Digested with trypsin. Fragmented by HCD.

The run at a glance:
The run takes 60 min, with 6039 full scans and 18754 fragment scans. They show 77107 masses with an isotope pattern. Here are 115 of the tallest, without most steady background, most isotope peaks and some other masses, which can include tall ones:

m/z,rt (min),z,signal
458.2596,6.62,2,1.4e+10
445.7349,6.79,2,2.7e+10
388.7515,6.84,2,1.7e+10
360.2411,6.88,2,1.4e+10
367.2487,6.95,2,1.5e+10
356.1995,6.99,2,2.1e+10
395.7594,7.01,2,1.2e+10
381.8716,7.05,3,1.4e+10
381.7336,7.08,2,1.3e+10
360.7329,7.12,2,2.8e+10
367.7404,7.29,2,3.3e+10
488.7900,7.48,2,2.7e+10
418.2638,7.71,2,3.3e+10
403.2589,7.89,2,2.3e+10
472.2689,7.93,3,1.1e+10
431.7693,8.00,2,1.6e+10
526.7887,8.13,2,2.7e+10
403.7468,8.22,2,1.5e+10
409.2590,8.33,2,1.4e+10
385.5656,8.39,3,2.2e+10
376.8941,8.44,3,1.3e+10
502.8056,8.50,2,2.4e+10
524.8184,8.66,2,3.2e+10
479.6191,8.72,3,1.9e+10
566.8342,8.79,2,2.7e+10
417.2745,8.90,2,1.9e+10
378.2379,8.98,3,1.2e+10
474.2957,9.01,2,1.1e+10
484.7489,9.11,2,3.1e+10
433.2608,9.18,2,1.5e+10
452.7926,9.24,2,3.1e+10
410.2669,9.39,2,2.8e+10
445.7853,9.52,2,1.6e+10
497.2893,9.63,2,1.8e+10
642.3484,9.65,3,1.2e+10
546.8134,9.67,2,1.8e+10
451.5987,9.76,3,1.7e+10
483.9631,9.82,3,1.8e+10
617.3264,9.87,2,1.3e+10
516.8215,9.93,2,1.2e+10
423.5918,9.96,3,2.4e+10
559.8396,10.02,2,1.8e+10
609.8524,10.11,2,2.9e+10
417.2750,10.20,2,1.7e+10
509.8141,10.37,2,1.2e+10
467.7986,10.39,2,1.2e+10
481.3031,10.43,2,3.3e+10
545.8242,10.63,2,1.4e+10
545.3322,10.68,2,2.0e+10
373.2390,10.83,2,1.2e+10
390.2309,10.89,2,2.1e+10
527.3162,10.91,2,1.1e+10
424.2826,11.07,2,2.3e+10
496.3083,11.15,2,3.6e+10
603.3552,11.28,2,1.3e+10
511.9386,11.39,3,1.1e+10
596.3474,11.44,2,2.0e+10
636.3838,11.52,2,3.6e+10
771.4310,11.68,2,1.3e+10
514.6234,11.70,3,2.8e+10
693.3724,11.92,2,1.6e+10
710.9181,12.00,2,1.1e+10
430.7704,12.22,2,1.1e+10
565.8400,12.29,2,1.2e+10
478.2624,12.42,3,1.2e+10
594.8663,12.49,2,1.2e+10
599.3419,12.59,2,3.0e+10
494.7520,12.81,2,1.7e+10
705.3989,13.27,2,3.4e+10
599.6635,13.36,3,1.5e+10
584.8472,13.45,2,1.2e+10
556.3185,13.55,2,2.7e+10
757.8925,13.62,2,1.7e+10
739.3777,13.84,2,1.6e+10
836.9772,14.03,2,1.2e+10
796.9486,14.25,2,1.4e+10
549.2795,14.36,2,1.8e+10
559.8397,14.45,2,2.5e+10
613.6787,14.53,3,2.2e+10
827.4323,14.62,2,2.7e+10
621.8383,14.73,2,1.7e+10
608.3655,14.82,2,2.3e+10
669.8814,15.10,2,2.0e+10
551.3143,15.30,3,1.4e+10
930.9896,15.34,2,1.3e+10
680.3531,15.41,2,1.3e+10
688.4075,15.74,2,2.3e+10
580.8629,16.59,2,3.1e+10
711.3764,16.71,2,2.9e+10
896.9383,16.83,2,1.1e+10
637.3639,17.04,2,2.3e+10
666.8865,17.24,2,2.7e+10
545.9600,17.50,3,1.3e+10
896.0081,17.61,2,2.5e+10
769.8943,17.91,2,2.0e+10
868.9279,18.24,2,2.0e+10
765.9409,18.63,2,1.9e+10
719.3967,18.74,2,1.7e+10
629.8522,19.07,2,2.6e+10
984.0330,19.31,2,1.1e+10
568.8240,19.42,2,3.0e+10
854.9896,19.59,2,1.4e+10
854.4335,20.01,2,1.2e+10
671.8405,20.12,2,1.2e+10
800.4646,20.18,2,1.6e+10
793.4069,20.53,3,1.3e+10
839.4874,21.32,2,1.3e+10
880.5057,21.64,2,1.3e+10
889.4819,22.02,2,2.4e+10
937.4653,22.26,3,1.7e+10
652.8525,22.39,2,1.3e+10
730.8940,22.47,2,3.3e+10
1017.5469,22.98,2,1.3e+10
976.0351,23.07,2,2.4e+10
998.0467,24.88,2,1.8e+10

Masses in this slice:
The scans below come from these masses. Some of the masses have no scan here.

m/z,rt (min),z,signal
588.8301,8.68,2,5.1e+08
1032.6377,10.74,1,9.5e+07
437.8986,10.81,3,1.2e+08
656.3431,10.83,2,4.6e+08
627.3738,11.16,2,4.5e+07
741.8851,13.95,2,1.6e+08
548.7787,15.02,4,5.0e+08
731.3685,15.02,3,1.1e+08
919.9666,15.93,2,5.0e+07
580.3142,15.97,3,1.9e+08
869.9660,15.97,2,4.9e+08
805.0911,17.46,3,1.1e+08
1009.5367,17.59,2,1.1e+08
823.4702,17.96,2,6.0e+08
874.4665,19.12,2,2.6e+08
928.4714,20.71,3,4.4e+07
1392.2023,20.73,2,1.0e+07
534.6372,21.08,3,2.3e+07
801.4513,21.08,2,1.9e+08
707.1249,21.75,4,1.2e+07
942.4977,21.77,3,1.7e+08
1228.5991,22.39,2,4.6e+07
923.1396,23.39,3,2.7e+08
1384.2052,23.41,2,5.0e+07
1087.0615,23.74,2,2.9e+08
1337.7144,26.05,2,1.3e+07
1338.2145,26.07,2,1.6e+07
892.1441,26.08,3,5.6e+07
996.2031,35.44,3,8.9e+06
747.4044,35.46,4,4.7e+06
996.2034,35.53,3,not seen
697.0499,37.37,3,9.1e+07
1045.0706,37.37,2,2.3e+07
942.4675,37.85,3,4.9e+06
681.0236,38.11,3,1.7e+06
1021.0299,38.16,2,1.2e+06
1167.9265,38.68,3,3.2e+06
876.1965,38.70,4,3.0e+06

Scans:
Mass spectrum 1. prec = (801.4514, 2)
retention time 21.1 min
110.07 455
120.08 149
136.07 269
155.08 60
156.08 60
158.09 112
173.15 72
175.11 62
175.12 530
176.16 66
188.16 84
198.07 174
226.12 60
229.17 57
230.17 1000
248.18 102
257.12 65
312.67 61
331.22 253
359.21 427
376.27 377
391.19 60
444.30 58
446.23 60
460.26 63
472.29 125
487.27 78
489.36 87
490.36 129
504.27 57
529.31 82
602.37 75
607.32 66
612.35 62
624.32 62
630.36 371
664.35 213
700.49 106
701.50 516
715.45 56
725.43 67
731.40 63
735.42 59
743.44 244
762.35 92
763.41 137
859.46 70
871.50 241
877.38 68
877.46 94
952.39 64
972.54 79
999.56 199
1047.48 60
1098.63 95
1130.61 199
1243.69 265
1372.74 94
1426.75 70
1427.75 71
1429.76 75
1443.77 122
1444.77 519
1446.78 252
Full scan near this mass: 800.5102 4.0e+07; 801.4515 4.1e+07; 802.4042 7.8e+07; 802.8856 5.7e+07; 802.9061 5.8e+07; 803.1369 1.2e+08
Proposed peptides:
1) [TMT6plex]-ELGTIQQVISER (confidence 99%)
Assigned peaks:
| m/z | ion |
|---|---|
| 158.09 | y1-NH3+ |
| 175.12 | y1+ |
| 230.17 | cleaved tag |
| 331.22 | a1+ |
| 359.21 | b1+ |
| 391.19 | y3+ |
| 444.30 | a2+ |
| 472.29 | b2+ |
| 504.27 | y4+ |
| 529.31 | b3+ |
| 602.37 | a4+ |
| 612.35 | b4-H2O+ |
| 630.36 | b4+ |
| 715.45 | a5+ |
| 725.43 | b5-H2O+ |
| 731.40 | y6+ |
| 743.44 | b5+ |
| 859.46 | y7+ |
| 871.50 | b6+ |
| 972.54 | y8+ |
| 999.56 | b7+ |
| 1098.63 | b8+ |
| 1130.61 | y10+ |
| 1243.69 | y11+ |

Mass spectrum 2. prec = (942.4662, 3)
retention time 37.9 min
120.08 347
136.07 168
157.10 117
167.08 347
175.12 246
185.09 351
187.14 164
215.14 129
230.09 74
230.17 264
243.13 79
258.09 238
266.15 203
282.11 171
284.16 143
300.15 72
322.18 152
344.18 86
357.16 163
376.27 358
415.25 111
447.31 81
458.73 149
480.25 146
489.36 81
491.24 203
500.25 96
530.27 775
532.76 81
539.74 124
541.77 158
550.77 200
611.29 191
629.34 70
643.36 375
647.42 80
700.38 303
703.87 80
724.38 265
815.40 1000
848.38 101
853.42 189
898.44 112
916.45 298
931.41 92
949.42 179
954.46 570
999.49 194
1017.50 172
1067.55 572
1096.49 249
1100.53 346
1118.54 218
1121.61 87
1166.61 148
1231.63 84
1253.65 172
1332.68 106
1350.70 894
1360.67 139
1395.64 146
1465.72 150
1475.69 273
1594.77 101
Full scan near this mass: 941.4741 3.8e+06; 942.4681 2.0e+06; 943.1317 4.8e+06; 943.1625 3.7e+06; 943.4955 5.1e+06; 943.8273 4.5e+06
Proposed peptides:
1) [TMT6plex]-GQDLGDTTTLEDPSVITEIMSAFR (confidence 99%)
Assigned peaks:
| m/z | ion |
|---|---|
| 120.08 | F immonium |
| 157.10 | int PS-CO |
| 167.08 | int PS-H2O |
| 175.12 | y1+ |
| 185.09 | int PS |
| 187.14 | int TL-CO |
| 215.14 | int TL |
| 230.17 | cleaved tag |
| 243.13 | int LE |
| 266.15 | int PSV-H2O |
| 284.16 | int PSV |
| 322.18 | y2+ |
| 344.18 | int TLE |
| 415.25 | b2+ |
| 480.25 | y4+ |
| 530.27 | b3+ |
| 611.29 | y5+ |
| 643.36 | b4+ |
| 700.38 | b5+ |
| 724.38 | y6+ |
| 815.40 | b6+ |
| 853.42 | y7+ |
| 898.44 | b7-H2O+ |
| 916.45 | b7+ |
| 954.46 | y8+ |
| 999.49 | b8-H2O+ |
| 1017.50 | b8+ |
| 1067.55 | y9+ |
| 1100.53 | b9-H2O+ |
| 1118.54 | b9+ |
| 1166.61 | y10+ |
| 1231.63 | b10+ |
| 1253.65 | y11+ |
| 1332.68 | y12-H2O+ |
| 1350.70 | y12+ |
| 1360.67 | b11+ |
| 1465.72 | y13+ |
| 1475.69 | b12+ |
| 1594.77 | y14+ |

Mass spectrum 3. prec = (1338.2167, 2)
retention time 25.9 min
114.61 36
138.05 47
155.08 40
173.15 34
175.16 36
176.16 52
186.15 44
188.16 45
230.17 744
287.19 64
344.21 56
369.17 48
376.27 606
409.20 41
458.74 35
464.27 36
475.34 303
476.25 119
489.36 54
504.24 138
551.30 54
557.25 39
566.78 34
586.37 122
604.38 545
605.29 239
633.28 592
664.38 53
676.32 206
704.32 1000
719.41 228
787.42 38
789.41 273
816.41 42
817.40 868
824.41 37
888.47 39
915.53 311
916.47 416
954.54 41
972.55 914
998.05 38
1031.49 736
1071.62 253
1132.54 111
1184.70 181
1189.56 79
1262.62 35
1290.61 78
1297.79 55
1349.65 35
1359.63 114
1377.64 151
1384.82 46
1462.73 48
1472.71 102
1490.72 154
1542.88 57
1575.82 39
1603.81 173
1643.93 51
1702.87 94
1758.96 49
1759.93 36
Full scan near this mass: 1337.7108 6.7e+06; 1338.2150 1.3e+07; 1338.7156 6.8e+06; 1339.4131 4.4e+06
Proposed peptides:
1) [TMT6plex]-GGC[Carbamidomethyl]EAIVDTGTSLLVGPVDEVK[TMT6plex] via the M+1 peak (confidence 99%)
Assigned peaks:
| m/z | ion |
|---|---|
| 155.08 | int GP |
| 230.17 | cleaved tag |
| 287.19 | b1+ |
| 344.21 | b2+ |
| 369.17 | int GPVD |
| 376.27 | y1+ |
| 475.34 | y2+ |
| 476.25 | a3+ |
| 504.24 | b3+ |
| 586.37 | y3-H2O+ |
| 604.38 | y3+ |
| 605.29 | a4+ |
| 633.28 | b4+ |
| 676.32 | a5+ |
| 704.32 | b5+ |
| 719.41 | y4+ |
| 789.41 | a6+ |
| 817.40 | b6+ |
| 888.47 | a7+ |
| 915.53 | y6+ |
| 916.47 | b7+ |
| 954.54 | y7-H2O+ |
| 972.55 | y7+ |
| 1031.49 | b8+ |
| 1071.62 | y8+ |
| 1132.54 | b9+ |
| 1184.70 | y9+ |
| 1189.56 | b10+ |
| 1262.62 | a11+ |
| 1290.61 | b11+ |
| 1297.79 | y10+ |
| 1349.65 | a12+ |
| 1359.63 | b12-H2O+ |
| 1377.64 | b12+ |
| 1384.82 | y11+ |
| 1462.73 | a13+ |
| 1472.71 | b13-H2O+ |
| 1490.72 | b13+ |
| 1542.88 | y13+ |
| 1575.82 | a14+ |
| 1603.81 | b14+ |
| 1643.93 | y14+ |
| 1702.87 | b15+ |
| 1758.96 | y15+ |

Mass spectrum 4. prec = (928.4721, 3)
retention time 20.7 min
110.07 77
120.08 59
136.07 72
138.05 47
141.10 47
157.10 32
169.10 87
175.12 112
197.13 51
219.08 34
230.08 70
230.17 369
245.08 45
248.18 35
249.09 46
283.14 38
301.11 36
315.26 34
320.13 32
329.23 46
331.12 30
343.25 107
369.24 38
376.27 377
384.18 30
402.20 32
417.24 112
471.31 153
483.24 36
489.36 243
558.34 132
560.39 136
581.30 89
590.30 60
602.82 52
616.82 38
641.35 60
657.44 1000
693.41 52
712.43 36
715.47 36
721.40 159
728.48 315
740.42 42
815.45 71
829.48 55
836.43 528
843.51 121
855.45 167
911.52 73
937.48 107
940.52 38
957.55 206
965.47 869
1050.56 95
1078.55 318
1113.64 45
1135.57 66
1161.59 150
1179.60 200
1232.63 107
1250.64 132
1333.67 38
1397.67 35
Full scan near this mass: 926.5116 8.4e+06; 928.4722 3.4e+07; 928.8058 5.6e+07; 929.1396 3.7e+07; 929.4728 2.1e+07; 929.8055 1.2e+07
Proposed peptides:
1) [TMT6plex]-LQSYDEITAM[Oxidation]TGDGVNDAPALK[TMT6plex] (confidence 99%)
Assigned peaks:
| m/z | ion |
|---|---|
| 136.07 | Y immonium |
| 141.10 | int AP-CO |
| 157.10 | int GV |
| 169.10 | int AP |
| 219.08 | int AM[Oxidation] |
| 230.08 | int ND |
| 230.17 | cleaved tag |
| 245.08 | int DE |
| 249.09 | int M[Oxidation]T |
| 301.11 | int NDA |
| 315.26 | a1+ |
| 320.13 | int TAM[Oxidation] |
| 329.23 | y4++ |
| 331.12 | int TGDG |
| 343.25 | b1+ |
| 376.27 | y1+ |
| 471.31 | b2+ |
| 489.36 | y2+ |
| 558.34 | b3+ |
| 560.39 | y3+ |
| 657.44 | y4+ |
| 693.41 | a4+ |
| 721.40 | b4+ |
| 728.48 | y5+ |
| 836.43 | b5+ |
| 843.51 | y6+ |
| 937.48 | a6+ |
| 940.52 | y7-NH3+ |
| 957.55 | y7+ |
| 965.47 | b6+ |
| 1050.56 | a7+ |
| 1078.55 | b7+ |
| 1113.64 | y9+ |
| 1161.59 | b8-H2O+ |
| 1179.60 | b8+ |
| 1232.63 | b9-H2O+ |
| 1250.64 | b9+ |
| 1333.67 | b10-CH4SO+ |
| 1397.67 | b10+ |

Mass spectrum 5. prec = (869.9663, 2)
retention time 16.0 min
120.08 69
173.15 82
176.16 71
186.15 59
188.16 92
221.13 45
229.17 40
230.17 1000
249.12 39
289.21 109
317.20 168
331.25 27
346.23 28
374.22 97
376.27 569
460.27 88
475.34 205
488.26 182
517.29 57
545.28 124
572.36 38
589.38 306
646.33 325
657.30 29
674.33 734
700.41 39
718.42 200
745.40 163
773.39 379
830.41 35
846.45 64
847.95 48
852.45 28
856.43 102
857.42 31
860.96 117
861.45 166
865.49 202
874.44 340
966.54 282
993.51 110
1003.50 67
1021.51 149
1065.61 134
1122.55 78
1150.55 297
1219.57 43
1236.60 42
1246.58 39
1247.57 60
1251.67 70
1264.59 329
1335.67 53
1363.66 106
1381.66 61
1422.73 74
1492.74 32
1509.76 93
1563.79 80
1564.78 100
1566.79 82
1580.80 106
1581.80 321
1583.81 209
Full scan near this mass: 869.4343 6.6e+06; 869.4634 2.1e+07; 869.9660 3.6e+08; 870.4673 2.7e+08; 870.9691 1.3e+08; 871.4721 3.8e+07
Proposed peptides:
1) [TMT6plex]-SGNGEVTFENVK[TMT6plex] (confidence 99%)
Assigned peaks:
| m/z | ion |
|---|---|
| 120.08 | F immonium |
| 221.13 | int TF-CO |
| 230.17 | cleaved tag |
| 249.12 | int TF |
| 289.21 | a1+ |
| 317.20 | b1+ |
| 346.23 | a2+ |
| 374.22 | b2+ |
| 376.27 | y1+ |
| 460.27 | a3+ |
| 475.34 | y2+ |
| 488.26 | b3+ |
| 517.29 | a4+ |
| 545.28 | b4+ |
| 572.36 | y3-NH3+ |
| 589.38 | y3+ |
| 646.33 | a5+ |
| 657.30 | b5-NH3+ |
| 674.33 | b5+ |
| 700.41 | y4-H2O+ |
| 718.42 | y4+ |
| 745.40 | a6+ |
| 773.39 | b6+ |
| 846.45 | a7+ |
| 856.43 | b7-H2O+ |
| 857.42 | b7-NH3+ |
| 860.96 | precursor-H2O++ |
| 861.45 | precursor-NH3++ |
| 865.49 | y5+ |
| 874.44 | b7+ |
| 966.54 | y6+ |
| 993.51 | a8+ |
| 1003.50 | b8-H2O+ |
| 1021.51 | b8+ |
| 1065.61 | y7+ |
| 1122.55 | a9+ |
| 1150.55 | b9+ |
| 1236.60 | a10+ |
| 1246.58 | b10-H2O+ |
| 1247.57 | b10-NH3+ |
| 1251.67 | y9+ |
| 1264.59 | b10+ |
| 1335.67 | a11+ |
| 1363.66 | b11+ |
| 1422.73 | y11+ |

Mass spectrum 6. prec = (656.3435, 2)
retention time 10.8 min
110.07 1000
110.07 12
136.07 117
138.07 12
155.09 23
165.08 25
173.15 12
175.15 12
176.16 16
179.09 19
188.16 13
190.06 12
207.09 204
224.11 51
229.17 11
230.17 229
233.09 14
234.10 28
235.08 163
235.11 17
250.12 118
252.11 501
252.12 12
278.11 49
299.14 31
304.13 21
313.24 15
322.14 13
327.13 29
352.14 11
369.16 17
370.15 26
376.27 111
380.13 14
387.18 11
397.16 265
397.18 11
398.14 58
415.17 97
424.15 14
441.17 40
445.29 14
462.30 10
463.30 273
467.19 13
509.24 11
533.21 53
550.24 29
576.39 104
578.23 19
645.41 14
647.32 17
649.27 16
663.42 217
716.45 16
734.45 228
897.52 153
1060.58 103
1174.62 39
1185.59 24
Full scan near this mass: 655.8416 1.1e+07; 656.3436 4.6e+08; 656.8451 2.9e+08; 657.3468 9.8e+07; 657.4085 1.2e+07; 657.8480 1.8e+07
Proposed peptides:
1) HNYYASISK[TMT6plex] (confidence 99%)
Assigned peaks:
| m/z | ion |
|---|---|
| 110.07 | H immonium |
| 136.07 | Y immonium |
| 224.11 | a2+ |
| 230.17 | cleaved tag |
| 234.10 | b2-H2O+ |
| 235.08 | b2-NH3+ |
| 235.11 | int YA |
| 250.12 | int NY-CO |
| 252.11 | b2+ |
| 278.11 | int NY |
| 299.14 | int YY-CO |
| 304.13 | int YAS-H2O |
| 322.14 | int YAS |
| 327.13 | int YY |
| 376.27 | y1+ |
| 387.18 | a3+ |
| 397.16 | b3-H2O+ |
| 398.14 | b3-NH3+ |
| 415.17 | b3+ |
| 441.17 | int NYY |
| 445.29 | y2-H2O+ |
| 463.30 | y2+ |
| 550.24 | a4+ |
| 576.39 | y3+ |
| 578.23 | b4+ |
| 645.41 | y4-H2O+ |
| 649.27 | b5+ |
| 663.42 | y4+ |
| 716.45 | y5-H2O+ |
| 734.45 | y5+ |
| 897.52 | y6+ |
| 1060.58 | y7+ |
| 1174.62 | y8+ |

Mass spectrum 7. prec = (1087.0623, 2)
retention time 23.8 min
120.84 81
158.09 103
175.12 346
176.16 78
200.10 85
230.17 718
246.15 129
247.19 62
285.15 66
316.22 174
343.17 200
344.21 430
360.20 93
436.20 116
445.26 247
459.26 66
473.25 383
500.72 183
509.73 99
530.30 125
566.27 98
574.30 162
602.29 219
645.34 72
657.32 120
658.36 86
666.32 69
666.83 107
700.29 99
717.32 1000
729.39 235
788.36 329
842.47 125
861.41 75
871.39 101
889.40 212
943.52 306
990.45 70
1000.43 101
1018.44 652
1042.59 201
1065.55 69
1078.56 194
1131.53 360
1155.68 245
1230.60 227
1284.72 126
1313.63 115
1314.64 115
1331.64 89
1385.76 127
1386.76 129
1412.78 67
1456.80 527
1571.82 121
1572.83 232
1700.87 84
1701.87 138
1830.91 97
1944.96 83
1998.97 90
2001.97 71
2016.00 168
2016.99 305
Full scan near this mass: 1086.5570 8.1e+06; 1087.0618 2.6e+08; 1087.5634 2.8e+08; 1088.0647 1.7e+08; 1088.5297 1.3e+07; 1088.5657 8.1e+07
Proposed peptides:
1) [TMT6plex]-NEEDATELVTLAQAVNAR (confidence 99%)
Assigned peaks:
| m/z | ion |
|---|---|
| 158.09 | y1-NH3+ |
| 175.12 | y1+ |
| 200.10 | int AQ |
| 230.17 | cleaved tag |
| 246.15 | y2+ |
| 285.15 | int AVN |
| 316.22 | a1+ |
| 343.17 | y3-NH3+ |
| 344.21 | b1+ |
| 360.20 | y3+ |
| 445.26 | a2+ |
| 459.26 | y4+ |
| 473.25 | b2+ |
| 530.30 | y5+ |
| 574.30 | a3+ |
| 602.29 | b3+ |
| 658.36 | y6+ |
| 700.29 | b4-NH3+ |
| 717.32 | b4+ |
| 729.39 | y7+ |
| 788.36 | b5+ |
| 842.47 | y8+ |
| 861.41 | a6+ |
| 871.39 | b6-H2O+ |
| 889.40 | b6+ |
| 943.52 | y9+ |
| 990.45 | a7+ |
| 1000.43 | b7-H2O+ |
| 1018.44 | b7+ |
| 1042.59 | y10+ |
| 1078.56 | precursor-NH3++ |
| 1131.53 | b8+ |
| 1155.68 | y11+ |
| 1230.60 | b9+ |
| 1284.72 | y12+ |
| 1313.63 | b10-H2O+ |
| 1314.64 | b10-H2O+ 13C |
| 1331.64 | b10+ |
| 1385.76 | y13+ |
| 1386.76 | y13+ 13C |
| 1456.80 | y14+ |
| 1571.82 | y15+ |
| 1700.87 | y16+ |
| 1701.87 | y16+ 13C |

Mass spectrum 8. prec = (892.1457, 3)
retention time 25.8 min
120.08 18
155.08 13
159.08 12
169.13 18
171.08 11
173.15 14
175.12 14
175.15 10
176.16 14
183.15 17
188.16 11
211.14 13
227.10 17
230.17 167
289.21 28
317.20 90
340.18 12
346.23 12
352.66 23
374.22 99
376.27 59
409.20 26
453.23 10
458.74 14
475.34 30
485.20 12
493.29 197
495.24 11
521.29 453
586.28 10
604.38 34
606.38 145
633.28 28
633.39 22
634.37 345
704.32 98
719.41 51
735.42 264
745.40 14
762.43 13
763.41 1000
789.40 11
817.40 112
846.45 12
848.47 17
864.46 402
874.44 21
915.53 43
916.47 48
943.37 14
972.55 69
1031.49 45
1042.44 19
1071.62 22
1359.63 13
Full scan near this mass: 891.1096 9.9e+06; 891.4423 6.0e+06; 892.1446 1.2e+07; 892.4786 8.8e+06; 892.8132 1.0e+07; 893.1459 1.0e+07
Proposed peptides:
1) [TMT6plex]-GGC[Carbamidomethyl]EAIVDTGTSLLVGPVDEVK[TMT6plex] (confidence 99%)
Assigned peaks:
| m/z | ion |
|---|---|
| 230.17 | cleaved tag |
| 376.27 | y1+ |
| 475.34 | y2+ |
| 604.38 | y3+ |
| 633.28 | b4+ |
| 704.32 | b5+ |
| 719.41 | y4+ |
| 789.40 | a6+ |
| 817.40 | b6+ |
| 915.53 | y6+ |
| 916.47 | b7+ |
| 972.55 | y7+ |
| 1031.49 | b8+ |
| 1071.62 | y8+ |
| 1359.63 | b12-H2O+ |

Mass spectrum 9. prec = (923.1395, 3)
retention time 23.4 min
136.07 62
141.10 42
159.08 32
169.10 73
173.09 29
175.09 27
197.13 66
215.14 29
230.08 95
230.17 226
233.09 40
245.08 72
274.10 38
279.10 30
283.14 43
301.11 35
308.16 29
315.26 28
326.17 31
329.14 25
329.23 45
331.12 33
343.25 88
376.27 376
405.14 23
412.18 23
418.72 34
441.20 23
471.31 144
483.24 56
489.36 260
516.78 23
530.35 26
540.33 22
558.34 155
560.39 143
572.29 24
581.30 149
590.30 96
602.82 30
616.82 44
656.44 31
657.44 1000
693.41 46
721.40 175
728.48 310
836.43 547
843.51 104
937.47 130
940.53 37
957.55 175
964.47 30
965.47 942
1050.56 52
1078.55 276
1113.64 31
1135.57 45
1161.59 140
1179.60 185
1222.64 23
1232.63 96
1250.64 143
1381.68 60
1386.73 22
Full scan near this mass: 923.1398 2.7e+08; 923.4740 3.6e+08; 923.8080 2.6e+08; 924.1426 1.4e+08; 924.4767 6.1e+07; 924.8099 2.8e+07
Compared with scan 4, the neutral mass is about 16.00 Da lighter. The peaks in common include that scan's y2+, y3+, y4+, y4++, y5+, y6+, y7+ and y9+. Moved by the same mass: that scan's b10+ to 1381.68.
Proposed peptides:
1) [TMT6plex]-LQSYDEITAMTGDGVNDAPALK[TMT6plex] (confidence 99%)
Assigned peaks:
| m/z | ion |
|---|---|
| 136.07 | Y immonium |
| 141.10 | int AP-CO |
| 159.08 | int TG |
| 169.10 | int AP |
| 173.09 | int TA |
| 197.13 | int IT-H2O |
| 215.14 | int IT |
| 230.08 | int ND |
| 230.17 | cleaved tag |
| 233.09 | int MT |
| 245.08 | int DE |
| 274.10 | int TGD |
| 279.10 | int YD |
| 301.11 | int NDA |
| 315.26 | a1+ |
| 329.14 | int VND |
| 329.23 | y4++ |
| 331.12 | int TGDG |
| 343.25 | b1+ |
| 376.27 | y1+ |
| 405.14 | int MTGD |
| 471.31 | b2+ |
| 489.36 | y2+ |
| 530.35 | a3+ |
| 540.33 | b3-H2O+ |
| 558.34 | b3+ |
| 560.39 | y3+ |
| 657.44 | y4+ |
| 693.41 | a4+ |
| 721.40 | b4+ |
| 728.48 | y5+ |
| 836.43 | b5+ |
| 843.51 | y6+ |
| 937.47 | a6+ |
| 940.53 | y7-NH3+ |
| 957.55 | y7+ |
| 965.47 | b6+ |
| 1050.56 | a7+ |
| 1078.55 | b7+ |
| 1113.64 | y9+ |
| 1161.59 | b8-H2O+ |
| 1179.60 | b8+ |
| 1222.64 | a9+ |
| 1232.63 | b9-H2O+ |
| 1250.64 | b9+ |
| 1381.68 | b10+ |
| 1386.73 | y12+ |

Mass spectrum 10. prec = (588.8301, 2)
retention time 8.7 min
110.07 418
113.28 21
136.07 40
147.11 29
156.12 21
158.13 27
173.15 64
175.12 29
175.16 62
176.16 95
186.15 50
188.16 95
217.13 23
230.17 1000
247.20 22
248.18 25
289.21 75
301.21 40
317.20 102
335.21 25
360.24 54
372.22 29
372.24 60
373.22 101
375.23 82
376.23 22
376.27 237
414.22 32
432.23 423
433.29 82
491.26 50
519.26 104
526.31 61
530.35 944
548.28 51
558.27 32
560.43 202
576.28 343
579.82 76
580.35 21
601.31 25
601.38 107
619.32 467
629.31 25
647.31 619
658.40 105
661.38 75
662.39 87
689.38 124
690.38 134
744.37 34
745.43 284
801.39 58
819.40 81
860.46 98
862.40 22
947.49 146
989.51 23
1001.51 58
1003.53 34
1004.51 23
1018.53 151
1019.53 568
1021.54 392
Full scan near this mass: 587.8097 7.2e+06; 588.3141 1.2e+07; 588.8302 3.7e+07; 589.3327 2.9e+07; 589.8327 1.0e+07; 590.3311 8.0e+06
Proposed peptides:
1) [TMT6plex]-SN[Deamidated]SGPQK[TMT6plex] (confidence 70%)
2) [TMT6plex]-SN[Deamidated]SPGQK[TMT6plex] (confidence 5%)
Assigned peaks under the best match:
| m/z | ion |
|---|---|
| 230.17 | cleaved tag |
| 289.21 | a1+ |
| 317.20 | b1+ |
| 373.22 | y5++ |
| 376.27 | y1+ |
| 432.23 | b2+ |
| 491.26 | a3+ |
| 519.26 | b3+ |
| 548.28 | a4+ |
| 558.27 | b4-H2O+ |
| 576.28 | b4+ |
| 579.82 | precursor-H2O++ |
| 601.38 | y3+ |
| 658.40 | y4+ |
| 745.43 | y5+ |
| 801.39 | b6+ |
| 860.46 | y6+ |

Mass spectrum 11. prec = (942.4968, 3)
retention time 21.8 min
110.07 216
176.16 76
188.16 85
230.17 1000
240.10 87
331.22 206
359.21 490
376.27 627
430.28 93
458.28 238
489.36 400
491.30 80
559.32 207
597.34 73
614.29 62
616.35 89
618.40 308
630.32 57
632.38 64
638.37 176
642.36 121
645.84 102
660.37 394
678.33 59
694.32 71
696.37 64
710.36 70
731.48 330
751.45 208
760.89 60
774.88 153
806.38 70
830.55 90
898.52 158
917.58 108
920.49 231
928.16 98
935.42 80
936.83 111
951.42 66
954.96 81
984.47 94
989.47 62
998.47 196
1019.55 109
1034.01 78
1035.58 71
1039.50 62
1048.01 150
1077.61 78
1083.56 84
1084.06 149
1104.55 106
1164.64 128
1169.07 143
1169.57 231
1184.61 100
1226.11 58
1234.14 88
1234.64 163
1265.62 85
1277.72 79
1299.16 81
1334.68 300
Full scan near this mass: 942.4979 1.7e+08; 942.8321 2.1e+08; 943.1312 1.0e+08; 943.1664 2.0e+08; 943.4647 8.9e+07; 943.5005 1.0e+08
Proposed peptides:
1) [TMT6plex]-EVTTPYVRDEELSC[Carbamidomethyl]SVLELK[TMT6plex] (confidence 98%)
Assigned peaks:
| m/z | ion |
|---|---|
| 230.17 | cleaved tag |
| 331.22 | a1+ |
| 359.21 | b1+ |
| 376.27 | y1+ |
| 430.28 | a2+ |
| 458.28 | b2+ |
| 489.36 | y2+ |
| 559.32 | b3+ |
| 618.40 | y3+ |
| 632.38 | a4+ |
| 642.36 | b4-H2O+ |
| 645.84 | b9++ |
| 660.37 | b4+ |
| 710.36 | b10++ |
| 731.48 | y4+ |
| 774.88 | b11++ |
| 830.55 | y5+ |
| 917.58 | y6+ |
| 920.49 | b6+ |
| 936.83 | precursor-NH3+++ |
| 954.96 | b14++ |
| 989.47 | b15-H2O++ |
| 998.47 | b15++ |
| 1019.55 | b7+ |
| 1039.50 | b16-NH3++ |
| 1048.01 | b16++ |
| 1077.61 | y7+ |
| 1083.56 | y16++ |
| 1084.06 | y16++ 13C |
| 1104.55 | b17++ |
| 1164.64 | y8+ |
| 1169.07 | b18++ |
| 1169.57 | b18++ 13C |
| 1184.61 | y18++ |
| 1234.14 | y19++ |
| 1234.64 | y19++ 13C |
| 1277.72 | y9+ |

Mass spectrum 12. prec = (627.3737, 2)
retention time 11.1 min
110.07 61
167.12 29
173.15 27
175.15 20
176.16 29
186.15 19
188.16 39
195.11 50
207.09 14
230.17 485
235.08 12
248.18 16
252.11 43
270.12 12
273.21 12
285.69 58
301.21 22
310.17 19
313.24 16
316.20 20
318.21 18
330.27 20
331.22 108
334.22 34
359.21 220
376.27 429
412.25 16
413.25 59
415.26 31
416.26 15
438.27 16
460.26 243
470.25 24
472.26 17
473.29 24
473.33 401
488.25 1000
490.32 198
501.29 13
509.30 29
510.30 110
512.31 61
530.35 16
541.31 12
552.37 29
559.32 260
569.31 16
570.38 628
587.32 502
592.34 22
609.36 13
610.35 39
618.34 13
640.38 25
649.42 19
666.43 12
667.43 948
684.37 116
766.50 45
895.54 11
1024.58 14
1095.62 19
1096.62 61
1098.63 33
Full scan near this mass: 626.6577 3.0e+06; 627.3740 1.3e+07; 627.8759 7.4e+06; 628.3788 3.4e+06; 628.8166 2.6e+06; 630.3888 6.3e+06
Proposed peptides:
1) [TMT6plex]-EEVPPPK[TMT6plex] (confidence 90%)
Assigned peaks:
| m/z | ion |
|---|---|
| 167.12 | int PP-CO |
| 195.11 | int PP |
| 230.17 | cleaved tag |
| 331.22 | a1+ |
| 334.22 | y4++ |
| 359.21 | b1+ |
| 376.27 | y1+ |
| 460.26 | a2+ |
| 470.25 | b2-H2O+ |
| 473.33 | y2+ |
| 488.25 | b2+ |
| 552.37 | y3-H2O+ |
| 559.32 | a3+ |
| 569.31 | b3-H2O+ |
| 570.38 | y3+ |
| 587.32 | b3+ |
| 649.42 | y4-H2O+ |
| 667.43 | y4+ |
| 684.37 | b4+ |
| 766.50 | y5+ |
| 895.54 | y6+ |

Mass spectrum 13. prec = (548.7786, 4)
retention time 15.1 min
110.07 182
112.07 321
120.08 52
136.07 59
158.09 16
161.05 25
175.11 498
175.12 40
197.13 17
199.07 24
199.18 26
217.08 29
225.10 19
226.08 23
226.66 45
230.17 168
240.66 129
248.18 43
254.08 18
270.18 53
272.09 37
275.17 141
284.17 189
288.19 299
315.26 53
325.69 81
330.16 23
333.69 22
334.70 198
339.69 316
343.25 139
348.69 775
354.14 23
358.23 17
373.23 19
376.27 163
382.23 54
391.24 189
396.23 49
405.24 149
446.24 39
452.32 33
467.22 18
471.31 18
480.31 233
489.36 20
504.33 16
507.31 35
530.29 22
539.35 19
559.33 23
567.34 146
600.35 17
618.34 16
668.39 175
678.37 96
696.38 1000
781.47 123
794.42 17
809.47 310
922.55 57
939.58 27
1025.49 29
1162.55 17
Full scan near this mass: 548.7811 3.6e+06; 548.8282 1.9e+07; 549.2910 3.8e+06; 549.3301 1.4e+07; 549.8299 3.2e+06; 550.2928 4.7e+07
Proposed peptides:
1) [TMT6plex]-ESLSSYEHHVSAEMK[TMT6plex] (confidence 90%)
Assigned peaks:
| m/z | ion |
|---|---|
| 110.07 | H immonium |
| 136.07 | Y immonium |
| 230.17 | cleaved tag |
| 376.27 | y1+ |
| 446.24 | b2+ |
| 507.31 | y2+ |
| 559.33 | b3+ |
| 618.34 | y3-H2O+ |
| 794.42 | y5+ |
| 1025.49 | b7+ |
| 1162.55 | b8+ |

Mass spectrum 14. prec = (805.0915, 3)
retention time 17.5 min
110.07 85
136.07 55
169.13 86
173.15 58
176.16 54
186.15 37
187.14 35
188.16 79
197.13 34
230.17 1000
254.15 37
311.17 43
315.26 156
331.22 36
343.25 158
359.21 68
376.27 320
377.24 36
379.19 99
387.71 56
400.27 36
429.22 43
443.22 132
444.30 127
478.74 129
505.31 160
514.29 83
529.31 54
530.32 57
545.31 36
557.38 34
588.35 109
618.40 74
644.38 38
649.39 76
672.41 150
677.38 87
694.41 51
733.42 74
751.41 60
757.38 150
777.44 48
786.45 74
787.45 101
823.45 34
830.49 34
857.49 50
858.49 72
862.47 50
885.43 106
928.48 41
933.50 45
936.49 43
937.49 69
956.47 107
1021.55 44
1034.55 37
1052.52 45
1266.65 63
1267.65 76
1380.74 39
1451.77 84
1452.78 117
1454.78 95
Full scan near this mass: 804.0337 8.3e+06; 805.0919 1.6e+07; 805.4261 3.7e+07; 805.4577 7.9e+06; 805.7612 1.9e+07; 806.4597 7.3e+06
Proposed peptides:
1) [TMT6plex]-FHQDQAPVGGLTAEDIEK[TMT6plex] (confidence 99%)
Assigned peaks:
| m/z | ion |
|---|---|
| 110.07 | H immonium |
| 230.17 | cleaved tag |
| 254.15 | int PVG |
| 311.17 | int PVGG |
| 376.27 | y1+ |
| 377.24 | b1+ |
| 379.19 | b4++ |
| 443.22 | b5++ |
| 478.74 | b6++ |
| 505.31 | y2+ |
| 514.29 | b2+ |
| 618.40 | y3+ |
| 733.42 | y4+ |
| 757.38 | b4+ |
| 862.47 | y5+ |
| 885.43 | b5+ |
| 928.48 | a6+ |
| 933.50 | y6+ |
| 956.47 | b6+ |
| 1034.55 | y7+ |

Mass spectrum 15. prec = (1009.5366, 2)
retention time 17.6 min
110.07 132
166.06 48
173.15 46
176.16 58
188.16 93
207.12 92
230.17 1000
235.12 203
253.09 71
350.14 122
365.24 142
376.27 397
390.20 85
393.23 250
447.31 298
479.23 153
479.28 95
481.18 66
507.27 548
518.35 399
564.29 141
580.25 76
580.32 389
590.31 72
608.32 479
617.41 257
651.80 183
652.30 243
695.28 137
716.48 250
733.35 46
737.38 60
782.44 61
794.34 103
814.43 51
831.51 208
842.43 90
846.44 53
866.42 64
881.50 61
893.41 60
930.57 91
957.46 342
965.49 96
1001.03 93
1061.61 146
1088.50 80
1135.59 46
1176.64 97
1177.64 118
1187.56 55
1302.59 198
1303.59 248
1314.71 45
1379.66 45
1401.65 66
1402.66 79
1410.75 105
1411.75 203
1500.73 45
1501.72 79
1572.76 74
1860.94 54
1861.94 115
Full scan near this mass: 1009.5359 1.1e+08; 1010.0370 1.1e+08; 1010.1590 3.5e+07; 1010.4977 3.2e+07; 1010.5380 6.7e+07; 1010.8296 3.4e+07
Proposed peptides:
1) [TMT6plex]-YNTPHDMVDVVAAK[TMT6plex] (confidence 99%)
Assigned peaks:
| m/z | ion |
|---|---|
| 110.07 | H immonium |
| 207.12 | int PH-CO |
| 230.17 | cleaved tag |
| 235.12 | int PH |
| 253.09 | int HD |
| 350.14 | int PHD |
| 365.24 | a1+ |
| 376.27 | y1+ |
| 393.23 | b1+ |
| 447.31 | y2+ |
| 479.28 | a2+ |
| 481.18 | int PHDM |
| 507.27 | b2+ |
| 518.35 | y3+ |
| 580.25 | int PHDMV |
| 580.32 | a3+ |
| 590.31 | b3-H2O+ |
| 608.32 | b3+ |
| 617.41 | y4+ |
| 651.80 | b9++ |
| 652.30 | b9++ 13C |
| 695.28 | int PHDMVD |
| 716.48 | y5+ |
| 814.43 | a5+ |
| 831.51 | y6+ |
| 842.43 | b5+ |
| 930.57 | y7+ |
| 957.46 | b6+ |
| 1001.03 | precursor-NH3++ |
| 1061.61 | y8+ |
| 1088.50 | b7+ |
| 1176.64 | y9+ |
| 1177.64 | y9+ 13C |
| 1187.56 | b8+ |
| 1302.59 | b9+ |
| 1303.59 | b9+ 13C |
| 1401.65 | b10+ |
| 1402.66 | b10+ 13C |
| 1410.75 | y11+ |
| 1500.73 | b11+ |

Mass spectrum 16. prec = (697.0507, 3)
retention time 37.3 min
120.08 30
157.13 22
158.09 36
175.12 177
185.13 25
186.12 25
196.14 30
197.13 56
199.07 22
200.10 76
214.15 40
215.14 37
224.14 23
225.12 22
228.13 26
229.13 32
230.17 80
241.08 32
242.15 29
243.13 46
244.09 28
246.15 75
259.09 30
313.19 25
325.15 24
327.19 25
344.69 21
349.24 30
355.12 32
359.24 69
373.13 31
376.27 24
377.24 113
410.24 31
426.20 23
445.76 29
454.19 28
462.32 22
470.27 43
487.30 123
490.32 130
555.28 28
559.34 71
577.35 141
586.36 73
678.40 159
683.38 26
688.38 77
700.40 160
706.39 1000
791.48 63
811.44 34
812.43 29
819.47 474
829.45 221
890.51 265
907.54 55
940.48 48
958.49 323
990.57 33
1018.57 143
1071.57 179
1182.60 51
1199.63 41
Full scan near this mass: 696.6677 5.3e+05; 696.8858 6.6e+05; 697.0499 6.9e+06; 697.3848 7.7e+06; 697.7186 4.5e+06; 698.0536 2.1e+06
Proposed peptides:
1) [TMT6plex]-FLSELAQLEENVQLAR (confidence 99%)
Assigned peaks:
| m/z | ion |
|---|---|
| 120.08 | F immonium |
| 157.13 | int LA-CO |
| 158.09 | y1-NH3+ |
| 175.12 | y1+ |
| 185.13 | int LA |
| 200.10 | int AQ |
| 214.15 | int QL-CO |
| 215.14 | int EL-CO |
| 225.12 | int EL-H2O |
| 228.13 | int VQ |
| 229.13 | y2-NH3+ |
| 230.17 | cleaved tag |
| 241.08 | int EE-H2O |
| 242.15 | int QL |
| 243.13 | int EL |
| 244.09 | int EN |
| 246.15 | y2+ |
| 259.09 | int EE |
| 313.19 | int LAQ |
| 349.24 | a1+ |
| 355.12 | int EEN-H2O |
| 359.24 | y3+ |
| 373.13 | int EEN |
| 377.24 | b1+ |
| 462.32 | a2+ |
| 470.27 | y4-NH3+ |
| 487.30 | y4+ |
| 490.32 | b2+ |
| 559.34 | b3-H2O+ |
| 577.35 | b3+ |
| 586.36 | y5+ |
| 678.40 | a4+ |
| 683.38 | y6-NH3+ |
| 688.38 | b4-H2O+ |
| 700.40 | y6+ |
| 706.39 | b4+ |
| 791.48 | a5+ |
| 811.44 | y7-H2O+ |
| 812.43 | y7-NH3+ |
| 819.47 | b5+ |
| 829.45 | y7+ |
| 890.51 | b6+ |
| 940.48 | y8-H2O+ |
| 958.49 | y8+ |
| 990.57 | a7+ |
| 1018.57 | b7+ |
| 1071.57 | y9+ |
| 1182.60 | y10-NH3+ |
| 1199.63 | y10+ |

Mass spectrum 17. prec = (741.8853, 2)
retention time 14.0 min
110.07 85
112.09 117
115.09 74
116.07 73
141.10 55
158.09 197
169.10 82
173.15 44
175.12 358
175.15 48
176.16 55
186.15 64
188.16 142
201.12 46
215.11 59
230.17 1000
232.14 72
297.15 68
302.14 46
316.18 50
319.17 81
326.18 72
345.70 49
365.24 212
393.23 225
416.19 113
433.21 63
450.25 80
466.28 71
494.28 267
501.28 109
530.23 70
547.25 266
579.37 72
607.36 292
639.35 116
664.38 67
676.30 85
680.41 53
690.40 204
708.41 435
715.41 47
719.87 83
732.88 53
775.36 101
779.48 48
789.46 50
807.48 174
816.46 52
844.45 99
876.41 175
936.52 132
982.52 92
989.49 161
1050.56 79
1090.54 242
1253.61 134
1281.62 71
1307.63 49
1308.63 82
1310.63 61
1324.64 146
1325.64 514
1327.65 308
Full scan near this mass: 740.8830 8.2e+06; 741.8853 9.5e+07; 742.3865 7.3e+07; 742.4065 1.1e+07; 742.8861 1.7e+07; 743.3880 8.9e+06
Proposed peptides:
1) [TMT6plex]-YTLTVENNSGR (confidence 99%)
Assigned peaks:
| m/z | ion |
|---|---|
| 112.09 | R-NH3 immonium |
| 158.09 | y1-NH3+ |
| 175.12 | y1+ |
| 201.12 | int TV |
| 215.11 | y2-NH3+ |
| 230.17 | cleaved tag |
| 232.14 | y2+ |
| 302.14 | y3-NH3+ |
| 316.18 | int TLT |
| 319.17 | y3+ |
| 365.24 | a1+ |
| 393.23 | b1+ |
| 416.19 | y4-NH3+ |
| 433.21 | y4+ |
| 466.28 | a2+ |
| 494.28 | b2+ |
| 530.23 | y5-NH3+ |
| 547.25 | y5+ |
| 579.37 | a3+ |
| 607.36 | b3+ |
| 676.30 | y6+ |
| 680.41 | a4+ |
| 690.40 | b4-H2O+ |
| 708.41 | b4+ |
| 732.88 | precursor-H2O++ |
| 775.36 | y7+ |
| 779.48 | a5+ |
| 789.46 | b5-H2O+ |
| 807.48 | b5+ |
| 876.41 | y8+ |
| 936.52 | b6+ |
| 989.49 | y9+ |
| 1050.56 | b7+ |
| 1090.54 | y10+ |

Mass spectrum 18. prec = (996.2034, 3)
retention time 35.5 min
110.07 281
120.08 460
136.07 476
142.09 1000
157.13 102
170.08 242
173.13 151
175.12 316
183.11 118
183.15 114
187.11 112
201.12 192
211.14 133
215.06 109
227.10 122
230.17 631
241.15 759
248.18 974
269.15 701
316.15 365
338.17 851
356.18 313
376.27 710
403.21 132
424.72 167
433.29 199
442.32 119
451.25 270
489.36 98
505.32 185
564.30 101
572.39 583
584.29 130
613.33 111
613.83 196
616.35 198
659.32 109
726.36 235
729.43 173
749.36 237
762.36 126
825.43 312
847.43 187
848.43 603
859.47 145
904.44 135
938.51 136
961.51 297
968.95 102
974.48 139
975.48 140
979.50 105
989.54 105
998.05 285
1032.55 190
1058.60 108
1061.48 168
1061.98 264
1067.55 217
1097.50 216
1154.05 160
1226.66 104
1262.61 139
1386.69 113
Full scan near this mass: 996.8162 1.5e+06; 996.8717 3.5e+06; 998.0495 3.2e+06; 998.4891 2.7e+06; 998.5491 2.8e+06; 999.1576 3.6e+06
Proposed peptides:
1) [TMT6plex]-DVTALENATVAFEVSVSHDTVPVK[TMT6plex] (confidence 60%)
Assigned peaks:
| m/z | ion |
|---|---|
| 110.07 | H immonium |
| 120.08 | F immonium |
| 230.17 | cleaved tag |
| 376.27 | y1+ |
| 572.39 | y3+ |
| 616.35 | b4+ |
| 729.43 | b5+ |
| 1226.66 | b10-NH3+ |

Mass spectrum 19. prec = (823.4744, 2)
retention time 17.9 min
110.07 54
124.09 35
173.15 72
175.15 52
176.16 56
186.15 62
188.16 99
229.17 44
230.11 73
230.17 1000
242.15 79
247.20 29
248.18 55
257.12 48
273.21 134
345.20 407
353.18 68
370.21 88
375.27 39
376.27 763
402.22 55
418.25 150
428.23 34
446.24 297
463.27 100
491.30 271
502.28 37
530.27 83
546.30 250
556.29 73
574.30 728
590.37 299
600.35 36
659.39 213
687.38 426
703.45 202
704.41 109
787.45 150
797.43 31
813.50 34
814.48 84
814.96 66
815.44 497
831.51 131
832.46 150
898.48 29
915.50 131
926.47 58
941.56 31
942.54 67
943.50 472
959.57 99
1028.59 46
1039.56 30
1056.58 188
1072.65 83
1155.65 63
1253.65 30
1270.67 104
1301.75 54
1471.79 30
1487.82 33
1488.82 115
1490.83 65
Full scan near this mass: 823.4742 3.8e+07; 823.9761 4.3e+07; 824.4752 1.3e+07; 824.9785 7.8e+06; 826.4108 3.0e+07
Proposed peptides:
1) [TMT6plex]-DTQLQQIVDK[TMT6plex] (confidence 99%)
Assigned peaks:
| m/z | ion |
|---|---|
| 230.11 | int TQ |
| 230.17 | cleaved tag |
| 242.15 | int QL |
| 257.12 | int QQ |
| 345.20 | b1+ |
| 370.21 | int QLQ |
| 376.27 | y1+ |
| 418.25 | a2+ |
| 428.23 | b2-H2O+ |
| 446.24 | b2+ |
| 491.30 | y2+ |
| 546.30 | a3+ |
| 556.29 | b3-H2O+ |
| 574.30 | b3+ |
| 590.37 | y3+ |
| 659.39 | a4+ |
| 687.38 | b4+ |
| 703.45 | y4+ |
| 787.45 | a5+ |
| 797.43 | b5-H2O+ |
| 813.50 | y5-H2O+ |
| 814.96 | precursor-NH3++ |
| 815.44 | b5+ |
| 831.51 | y5+ |
| 915.50 | a6+ |
| 926.47 | b6-NH3+ |
| 941.56 | y6-H2O+ |
| 942.54 | y6-NH3+ |
| 943.50 | b6+ |
| 959.57 | y6+ |
| 1028.59 | a7+ |
| 1039.56 | b7-NH3+ |
| 1056.58 | b7+ |
| 1072.65 | y7+ |
| 1155.65 | b8+ |
| 1253.65 | b9-NH3+ |
| 1270.67 | b9+ |
| 1301.75 | y9+ |

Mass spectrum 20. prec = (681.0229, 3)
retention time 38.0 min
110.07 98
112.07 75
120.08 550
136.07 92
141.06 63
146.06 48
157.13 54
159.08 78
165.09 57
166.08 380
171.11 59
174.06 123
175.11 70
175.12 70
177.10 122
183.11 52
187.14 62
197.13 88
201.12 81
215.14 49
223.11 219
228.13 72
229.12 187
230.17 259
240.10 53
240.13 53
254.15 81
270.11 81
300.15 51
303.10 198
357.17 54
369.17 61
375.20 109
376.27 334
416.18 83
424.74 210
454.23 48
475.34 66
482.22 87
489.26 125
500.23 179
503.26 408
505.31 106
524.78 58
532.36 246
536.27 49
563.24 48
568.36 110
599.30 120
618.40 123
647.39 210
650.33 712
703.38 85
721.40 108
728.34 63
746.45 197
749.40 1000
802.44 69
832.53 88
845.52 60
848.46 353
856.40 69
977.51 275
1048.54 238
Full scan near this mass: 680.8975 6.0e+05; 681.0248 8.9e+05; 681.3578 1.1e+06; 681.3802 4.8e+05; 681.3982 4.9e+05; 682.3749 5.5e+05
Proposed peptides:
1) [TMT6plex]-SADFVVEAIGTEVGTLGF (confidence 90%)
Assigned peaks:
| m/z | ion |
|---|---|
| 120.08 | F immonium |
| 141.06 | int GT-H2O |
| 159.08 | int GT |
| 166.08 | y1+ |
| 171.11 | int IG |
| 187.14 | int TL-CO |
| 197.13 | int TL-H2O |
| 201.12 | int VE-CO |
| 215.14 | int TL |
| 223.11 | y2+ |
| 229.12 | int VE |
| 230.17 | cleaved tag |
| 300.15 | int VEA |
| 503.26 | b3+ |
| 650.33 | b4+ |
| 721.40 | a5+ |
| 749.40 | b5+ |
| 848.46 | b6+ |
| 977.51 | b7+ |
| 1048.54 | b8+ |

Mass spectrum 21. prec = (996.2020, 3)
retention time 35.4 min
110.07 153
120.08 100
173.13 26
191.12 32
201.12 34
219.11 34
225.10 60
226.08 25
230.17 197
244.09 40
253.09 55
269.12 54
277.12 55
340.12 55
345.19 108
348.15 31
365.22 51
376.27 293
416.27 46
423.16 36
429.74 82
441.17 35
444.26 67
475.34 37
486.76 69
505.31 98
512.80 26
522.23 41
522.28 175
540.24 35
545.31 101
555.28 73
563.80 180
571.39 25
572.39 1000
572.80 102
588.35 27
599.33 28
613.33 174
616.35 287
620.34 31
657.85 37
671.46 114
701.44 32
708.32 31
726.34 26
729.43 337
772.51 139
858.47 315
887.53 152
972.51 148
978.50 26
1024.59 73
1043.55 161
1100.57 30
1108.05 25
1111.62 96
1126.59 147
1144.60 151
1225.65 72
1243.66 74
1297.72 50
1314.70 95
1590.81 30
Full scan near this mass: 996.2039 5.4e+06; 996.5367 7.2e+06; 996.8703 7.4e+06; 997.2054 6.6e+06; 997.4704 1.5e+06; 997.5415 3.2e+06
Proposed peptides:
1) [TMT6plex]-DVTALENATVAFEVSVSHDTVPVK[TMT6plex] (confidence 99%)
Assigned peaks:
| m/z | ion |
|---|---|
| 110.07 | H immonium |
| 120.08 | F immonium |
| 173.13 | int VT-CO |
| 191.12 | int AF-CO |
| 201.12 | int VT |
| 219.11 | int AF |
| 225.10 | int SH |
| 226.08 | int EN-H2O |
| 230.17 | cleaved tag |
| 244.09 | int EN |
| 253.09 | int HD |
| 277.12 | int FE |
| 340.12 | int SHD |
| 345.19 | b1+ |
| 348.15 | int AFE |
| 376.27 | y1+ |
| 416.27 | a2+ |
| 441.17 | int SHDT |
| 444.26 | b2+ |
| 475.34 | y2+ |
| 512.80 | y7++ |
| 545.31 | b3+ |
| 572.39 | y3+ |
| 588.35 | a4+ |
| 616.35 | b4+ |
| 671.46 | y4+ |
| 701.44 | a5+ |
| 729.43 | b5+ |
| 772.51 | y5+ |
| 858.47 | b6+ |
| 887.53 | y6+ |
| 972.51 | b7+ |
| 1024.59 | y7+ |
| 1043.55 | b8+ |
| 1108.05 | b19++ |
| 1111.62 | y8+ |
| 1126.59 | b9-H2O+ |
| 1144.60 | b9+ |
| 1225.65 | b10-H2O+ |
| 1243.66 | b10+ |
| 1297.72 | y10+ |
| 1314.70 | b11+ |
| 1590.81 | b13+ |

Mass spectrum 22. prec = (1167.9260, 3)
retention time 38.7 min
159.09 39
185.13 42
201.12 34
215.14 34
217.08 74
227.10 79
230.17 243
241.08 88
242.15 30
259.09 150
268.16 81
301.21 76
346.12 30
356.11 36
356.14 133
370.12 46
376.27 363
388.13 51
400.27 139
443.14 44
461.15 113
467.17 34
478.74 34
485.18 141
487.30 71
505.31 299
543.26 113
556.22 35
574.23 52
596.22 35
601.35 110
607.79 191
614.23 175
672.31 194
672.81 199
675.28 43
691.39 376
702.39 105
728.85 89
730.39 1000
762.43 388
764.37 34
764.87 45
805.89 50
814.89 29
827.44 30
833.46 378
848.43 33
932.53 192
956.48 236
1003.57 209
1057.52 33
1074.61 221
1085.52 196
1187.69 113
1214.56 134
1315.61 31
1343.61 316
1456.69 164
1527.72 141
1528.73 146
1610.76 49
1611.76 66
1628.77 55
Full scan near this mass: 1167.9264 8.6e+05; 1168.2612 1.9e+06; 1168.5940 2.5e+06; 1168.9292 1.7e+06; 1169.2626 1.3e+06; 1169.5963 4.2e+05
Proposed peptides:
1) [TMT6plex]-AVSNEPEEEELATLSEEDIIAAVAAWEK[TMT6plex] (confidence 99%)
Assigned peaks:
| m/z | ion |
|---|---|
| 159.09 | W immonium |
| 185.13 | int LA |
| 201.12 | int LS |
| 215.14 | int TL |
| 217.08 | int SE |
| 227.10 | int EP |
| 230.17 | cleaved tag |
| 241.08 | int EE-H2O |
| 242.15 | int AAV |
| 259.09 | int EE |
| 301.21 | b1+ |
| 346.12 | int SEE |
| 356.14 | int EPE |
| 370.12 | int EEE-H2O |
| 376.27 | y1+ |
| 388.13 | int EEE |
| 400.27 | b2+ |
| 461.15 | int SEED |
| 485.18 | int EPEE |
| 487.30 | b3+ |
| 505.31 | y2+ |
| 601.35 | b4+ |
| 614.23 | int PEEEE |
| 691.39 | y3+ |
| 702.39 | a5+ |
| 730.39 | b5+ |
| 762.43 | y4+ |
| 827.44 | b6+ |
| 833.46 | y5+ |
| 932.53 | y6+ |
| 956.48 | b7+ |
| 1003.57 | y7+ |
| 1057.52 | a8+ |
| 1074.61 | y8+ |
| 1085.52 | b8+ |
| 1187.69 | y9+ |
| 1214.56 | b9+ |
| 1315.61 | a10+ |
| 1343.61 | b10+ |
| 1456.69 | b11+ |
| 1527.72 | b12+ |
| 1528.73 | b12+ 13C |
| 1610.76 | b13-H2O+ |
| 1611.76 | b13-H2O+ 13C |
| 1628.77 | b13+ |

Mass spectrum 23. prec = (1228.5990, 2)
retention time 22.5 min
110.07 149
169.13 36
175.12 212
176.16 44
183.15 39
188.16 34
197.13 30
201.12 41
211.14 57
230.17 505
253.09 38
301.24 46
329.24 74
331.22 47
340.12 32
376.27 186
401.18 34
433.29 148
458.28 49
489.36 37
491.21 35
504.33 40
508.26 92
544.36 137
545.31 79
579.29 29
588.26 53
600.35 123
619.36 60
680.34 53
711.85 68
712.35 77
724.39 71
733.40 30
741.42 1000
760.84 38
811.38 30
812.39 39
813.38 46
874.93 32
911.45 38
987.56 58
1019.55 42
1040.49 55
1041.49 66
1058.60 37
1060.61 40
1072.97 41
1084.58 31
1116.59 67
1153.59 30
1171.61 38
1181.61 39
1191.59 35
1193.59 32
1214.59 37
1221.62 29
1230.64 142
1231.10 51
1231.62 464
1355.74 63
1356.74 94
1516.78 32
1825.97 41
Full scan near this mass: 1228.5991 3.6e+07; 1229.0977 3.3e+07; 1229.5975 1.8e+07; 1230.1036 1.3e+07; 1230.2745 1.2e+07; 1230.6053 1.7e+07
Proposed peptides:
1) [TMT6plex]-YDATMVEINPMVEDADGK[TMT6plex] (confidence 90%)
Assigned peaks:
| m/z | ion |
|---|---|
| 230.17 | cleaved tag |
| 376.27 | y1+ |
| 433.29 | y2+ |
| 508.26 | b2+ |
| 579.29 | b3+ |
| 619.36 | y4+ |
| 680.34 | b4+ |
| 811.38 | b5+ |

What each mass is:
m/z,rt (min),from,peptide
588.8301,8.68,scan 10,[TMT6plex]-SN[Deamidated]SGPQK[TMT6plex] (uncertain)
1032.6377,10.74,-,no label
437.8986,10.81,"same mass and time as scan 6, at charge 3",HNYYASISK[TMT6plex]
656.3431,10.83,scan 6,HNYYASISK[TMT6plex]
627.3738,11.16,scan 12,[TMT6plex]-EEVPPPK[TMT6plex]
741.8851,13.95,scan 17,[TMT6plex]-YTLTVENNSGR
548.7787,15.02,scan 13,[TMT6plex]-ESLSSYEHHVSAEMK[TMT6plex]
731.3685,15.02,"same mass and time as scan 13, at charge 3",[TMT6plex]-ESLSSYEHHVSAEMK[TMT6plex]
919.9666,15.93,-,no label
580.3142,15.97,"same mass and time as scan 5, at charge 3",[TMT6plex]-SGNGEVTFENVK[TMT6plex]
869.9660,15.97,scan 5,[TMT6plex]-SGNGEVTFENVK[TMT6plex]
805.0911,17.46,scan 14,[TMT6plex]-FHQDQAPVGGLTAEDIEK[TMT6plex]
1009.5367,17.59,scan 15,[TMT6plex]-YNTPHDMVDVVAAK[TMT6plex]
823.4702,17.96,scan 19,[TMT6plex]-DTQLQQIVDK[TMT6plex]
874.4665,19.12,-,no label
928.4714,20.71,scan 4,[TMT6plex]-LQSYDEITAM[Oxidation]TGDGVNDAPALK[TMT6plex]
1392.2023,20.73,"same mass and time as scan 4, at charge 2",[TMT6plex]-LQSYDEITAM[Oxidation]TGDGVNDAPALK[TMT6plex]
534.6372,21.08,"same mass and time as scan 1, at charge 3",[TMT6plex]-ELGTIQQVISER
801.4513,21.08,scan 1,[TMT6plex]-ELGTIQQVISER
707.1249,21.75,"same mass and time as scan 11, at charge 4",[TMT6plex]-EVTTPYVRDEELSC[Carbamidomethyl]SVLELK[TMT6plex]
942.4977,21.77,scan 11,[TMT6plex]-EVTTPYVRDEELSC[Carbamidomethyl]SVLELK[TMT6plex]
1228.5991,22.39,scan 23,[TMT6plex]-YDATMVEINPMVEDADGK[TMT6plex]
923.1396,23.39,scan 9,[TMT6plex]-LQSYDEITAMTGDGVNDAPALK[TMT6plex]
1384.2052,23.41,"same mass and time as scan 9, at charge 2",[TMT6plex]-LQSYDEITAMTGDGVNDAPALK[TMT6plex]
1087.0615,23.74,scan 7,[TMT6plex]-NEEDATELVTLAQAVNAR
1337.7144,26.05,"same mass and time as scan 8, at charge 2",[TMT6plex]-GGC[Carbamidomethyl]EAIVDTGTSLLVGPVDEVK[TMT6plex]
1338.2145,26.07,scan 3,[TMT6plex]-GGC[Carbamidomethyl]EAIVDTGTSLLVGPVDEVK[TMT6plex] via the M+1 peak
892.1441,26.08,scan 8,[TMT6plex]-GGC[Carbamidomethyl]EAIVDTGTSLLVGPVDEVK[TMT6plex]
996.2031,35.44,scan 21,[TMT6plex]-DVTALENATVAFEVSVSHDTVPVK[TMT6plex]
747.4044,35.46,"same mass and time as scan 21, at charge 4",[TMT6plex]-DVTALENATVAFEVSVSHDTVPVK[TMT6plex]
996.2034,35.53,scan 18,[TMT6plex]-DVTALENATVAFEVSVSHDTVPVK[TMT6plex] (uncertain)
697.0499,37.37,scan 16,[TMT6plex]-FLSELAQLEENVQLAR
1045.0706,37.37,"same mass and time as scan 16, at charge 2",[TMT6plex]-FLSELAQLEENVQLAR
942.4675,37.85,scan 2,[TMT6plex]-GQDLGDTTTLEDPSVITEIMSAFR
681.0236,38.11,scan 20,[TMT6plex]-SADFVVEAIGTEVGTLGF
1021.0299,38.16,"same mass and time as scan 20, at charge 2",[TMT6plex]-SADFVVEAIGTEVGTLGF
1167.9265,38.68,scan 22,[TMT6plex]-AVSNEPEEEELATLSEEDIIAAVAAWEK[TMT6plex]
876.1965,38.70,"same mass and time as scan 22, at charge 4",[TMT6plex]-AVSNEPEEEELATLSEEDIIAAVAAWEK[TMT6plex]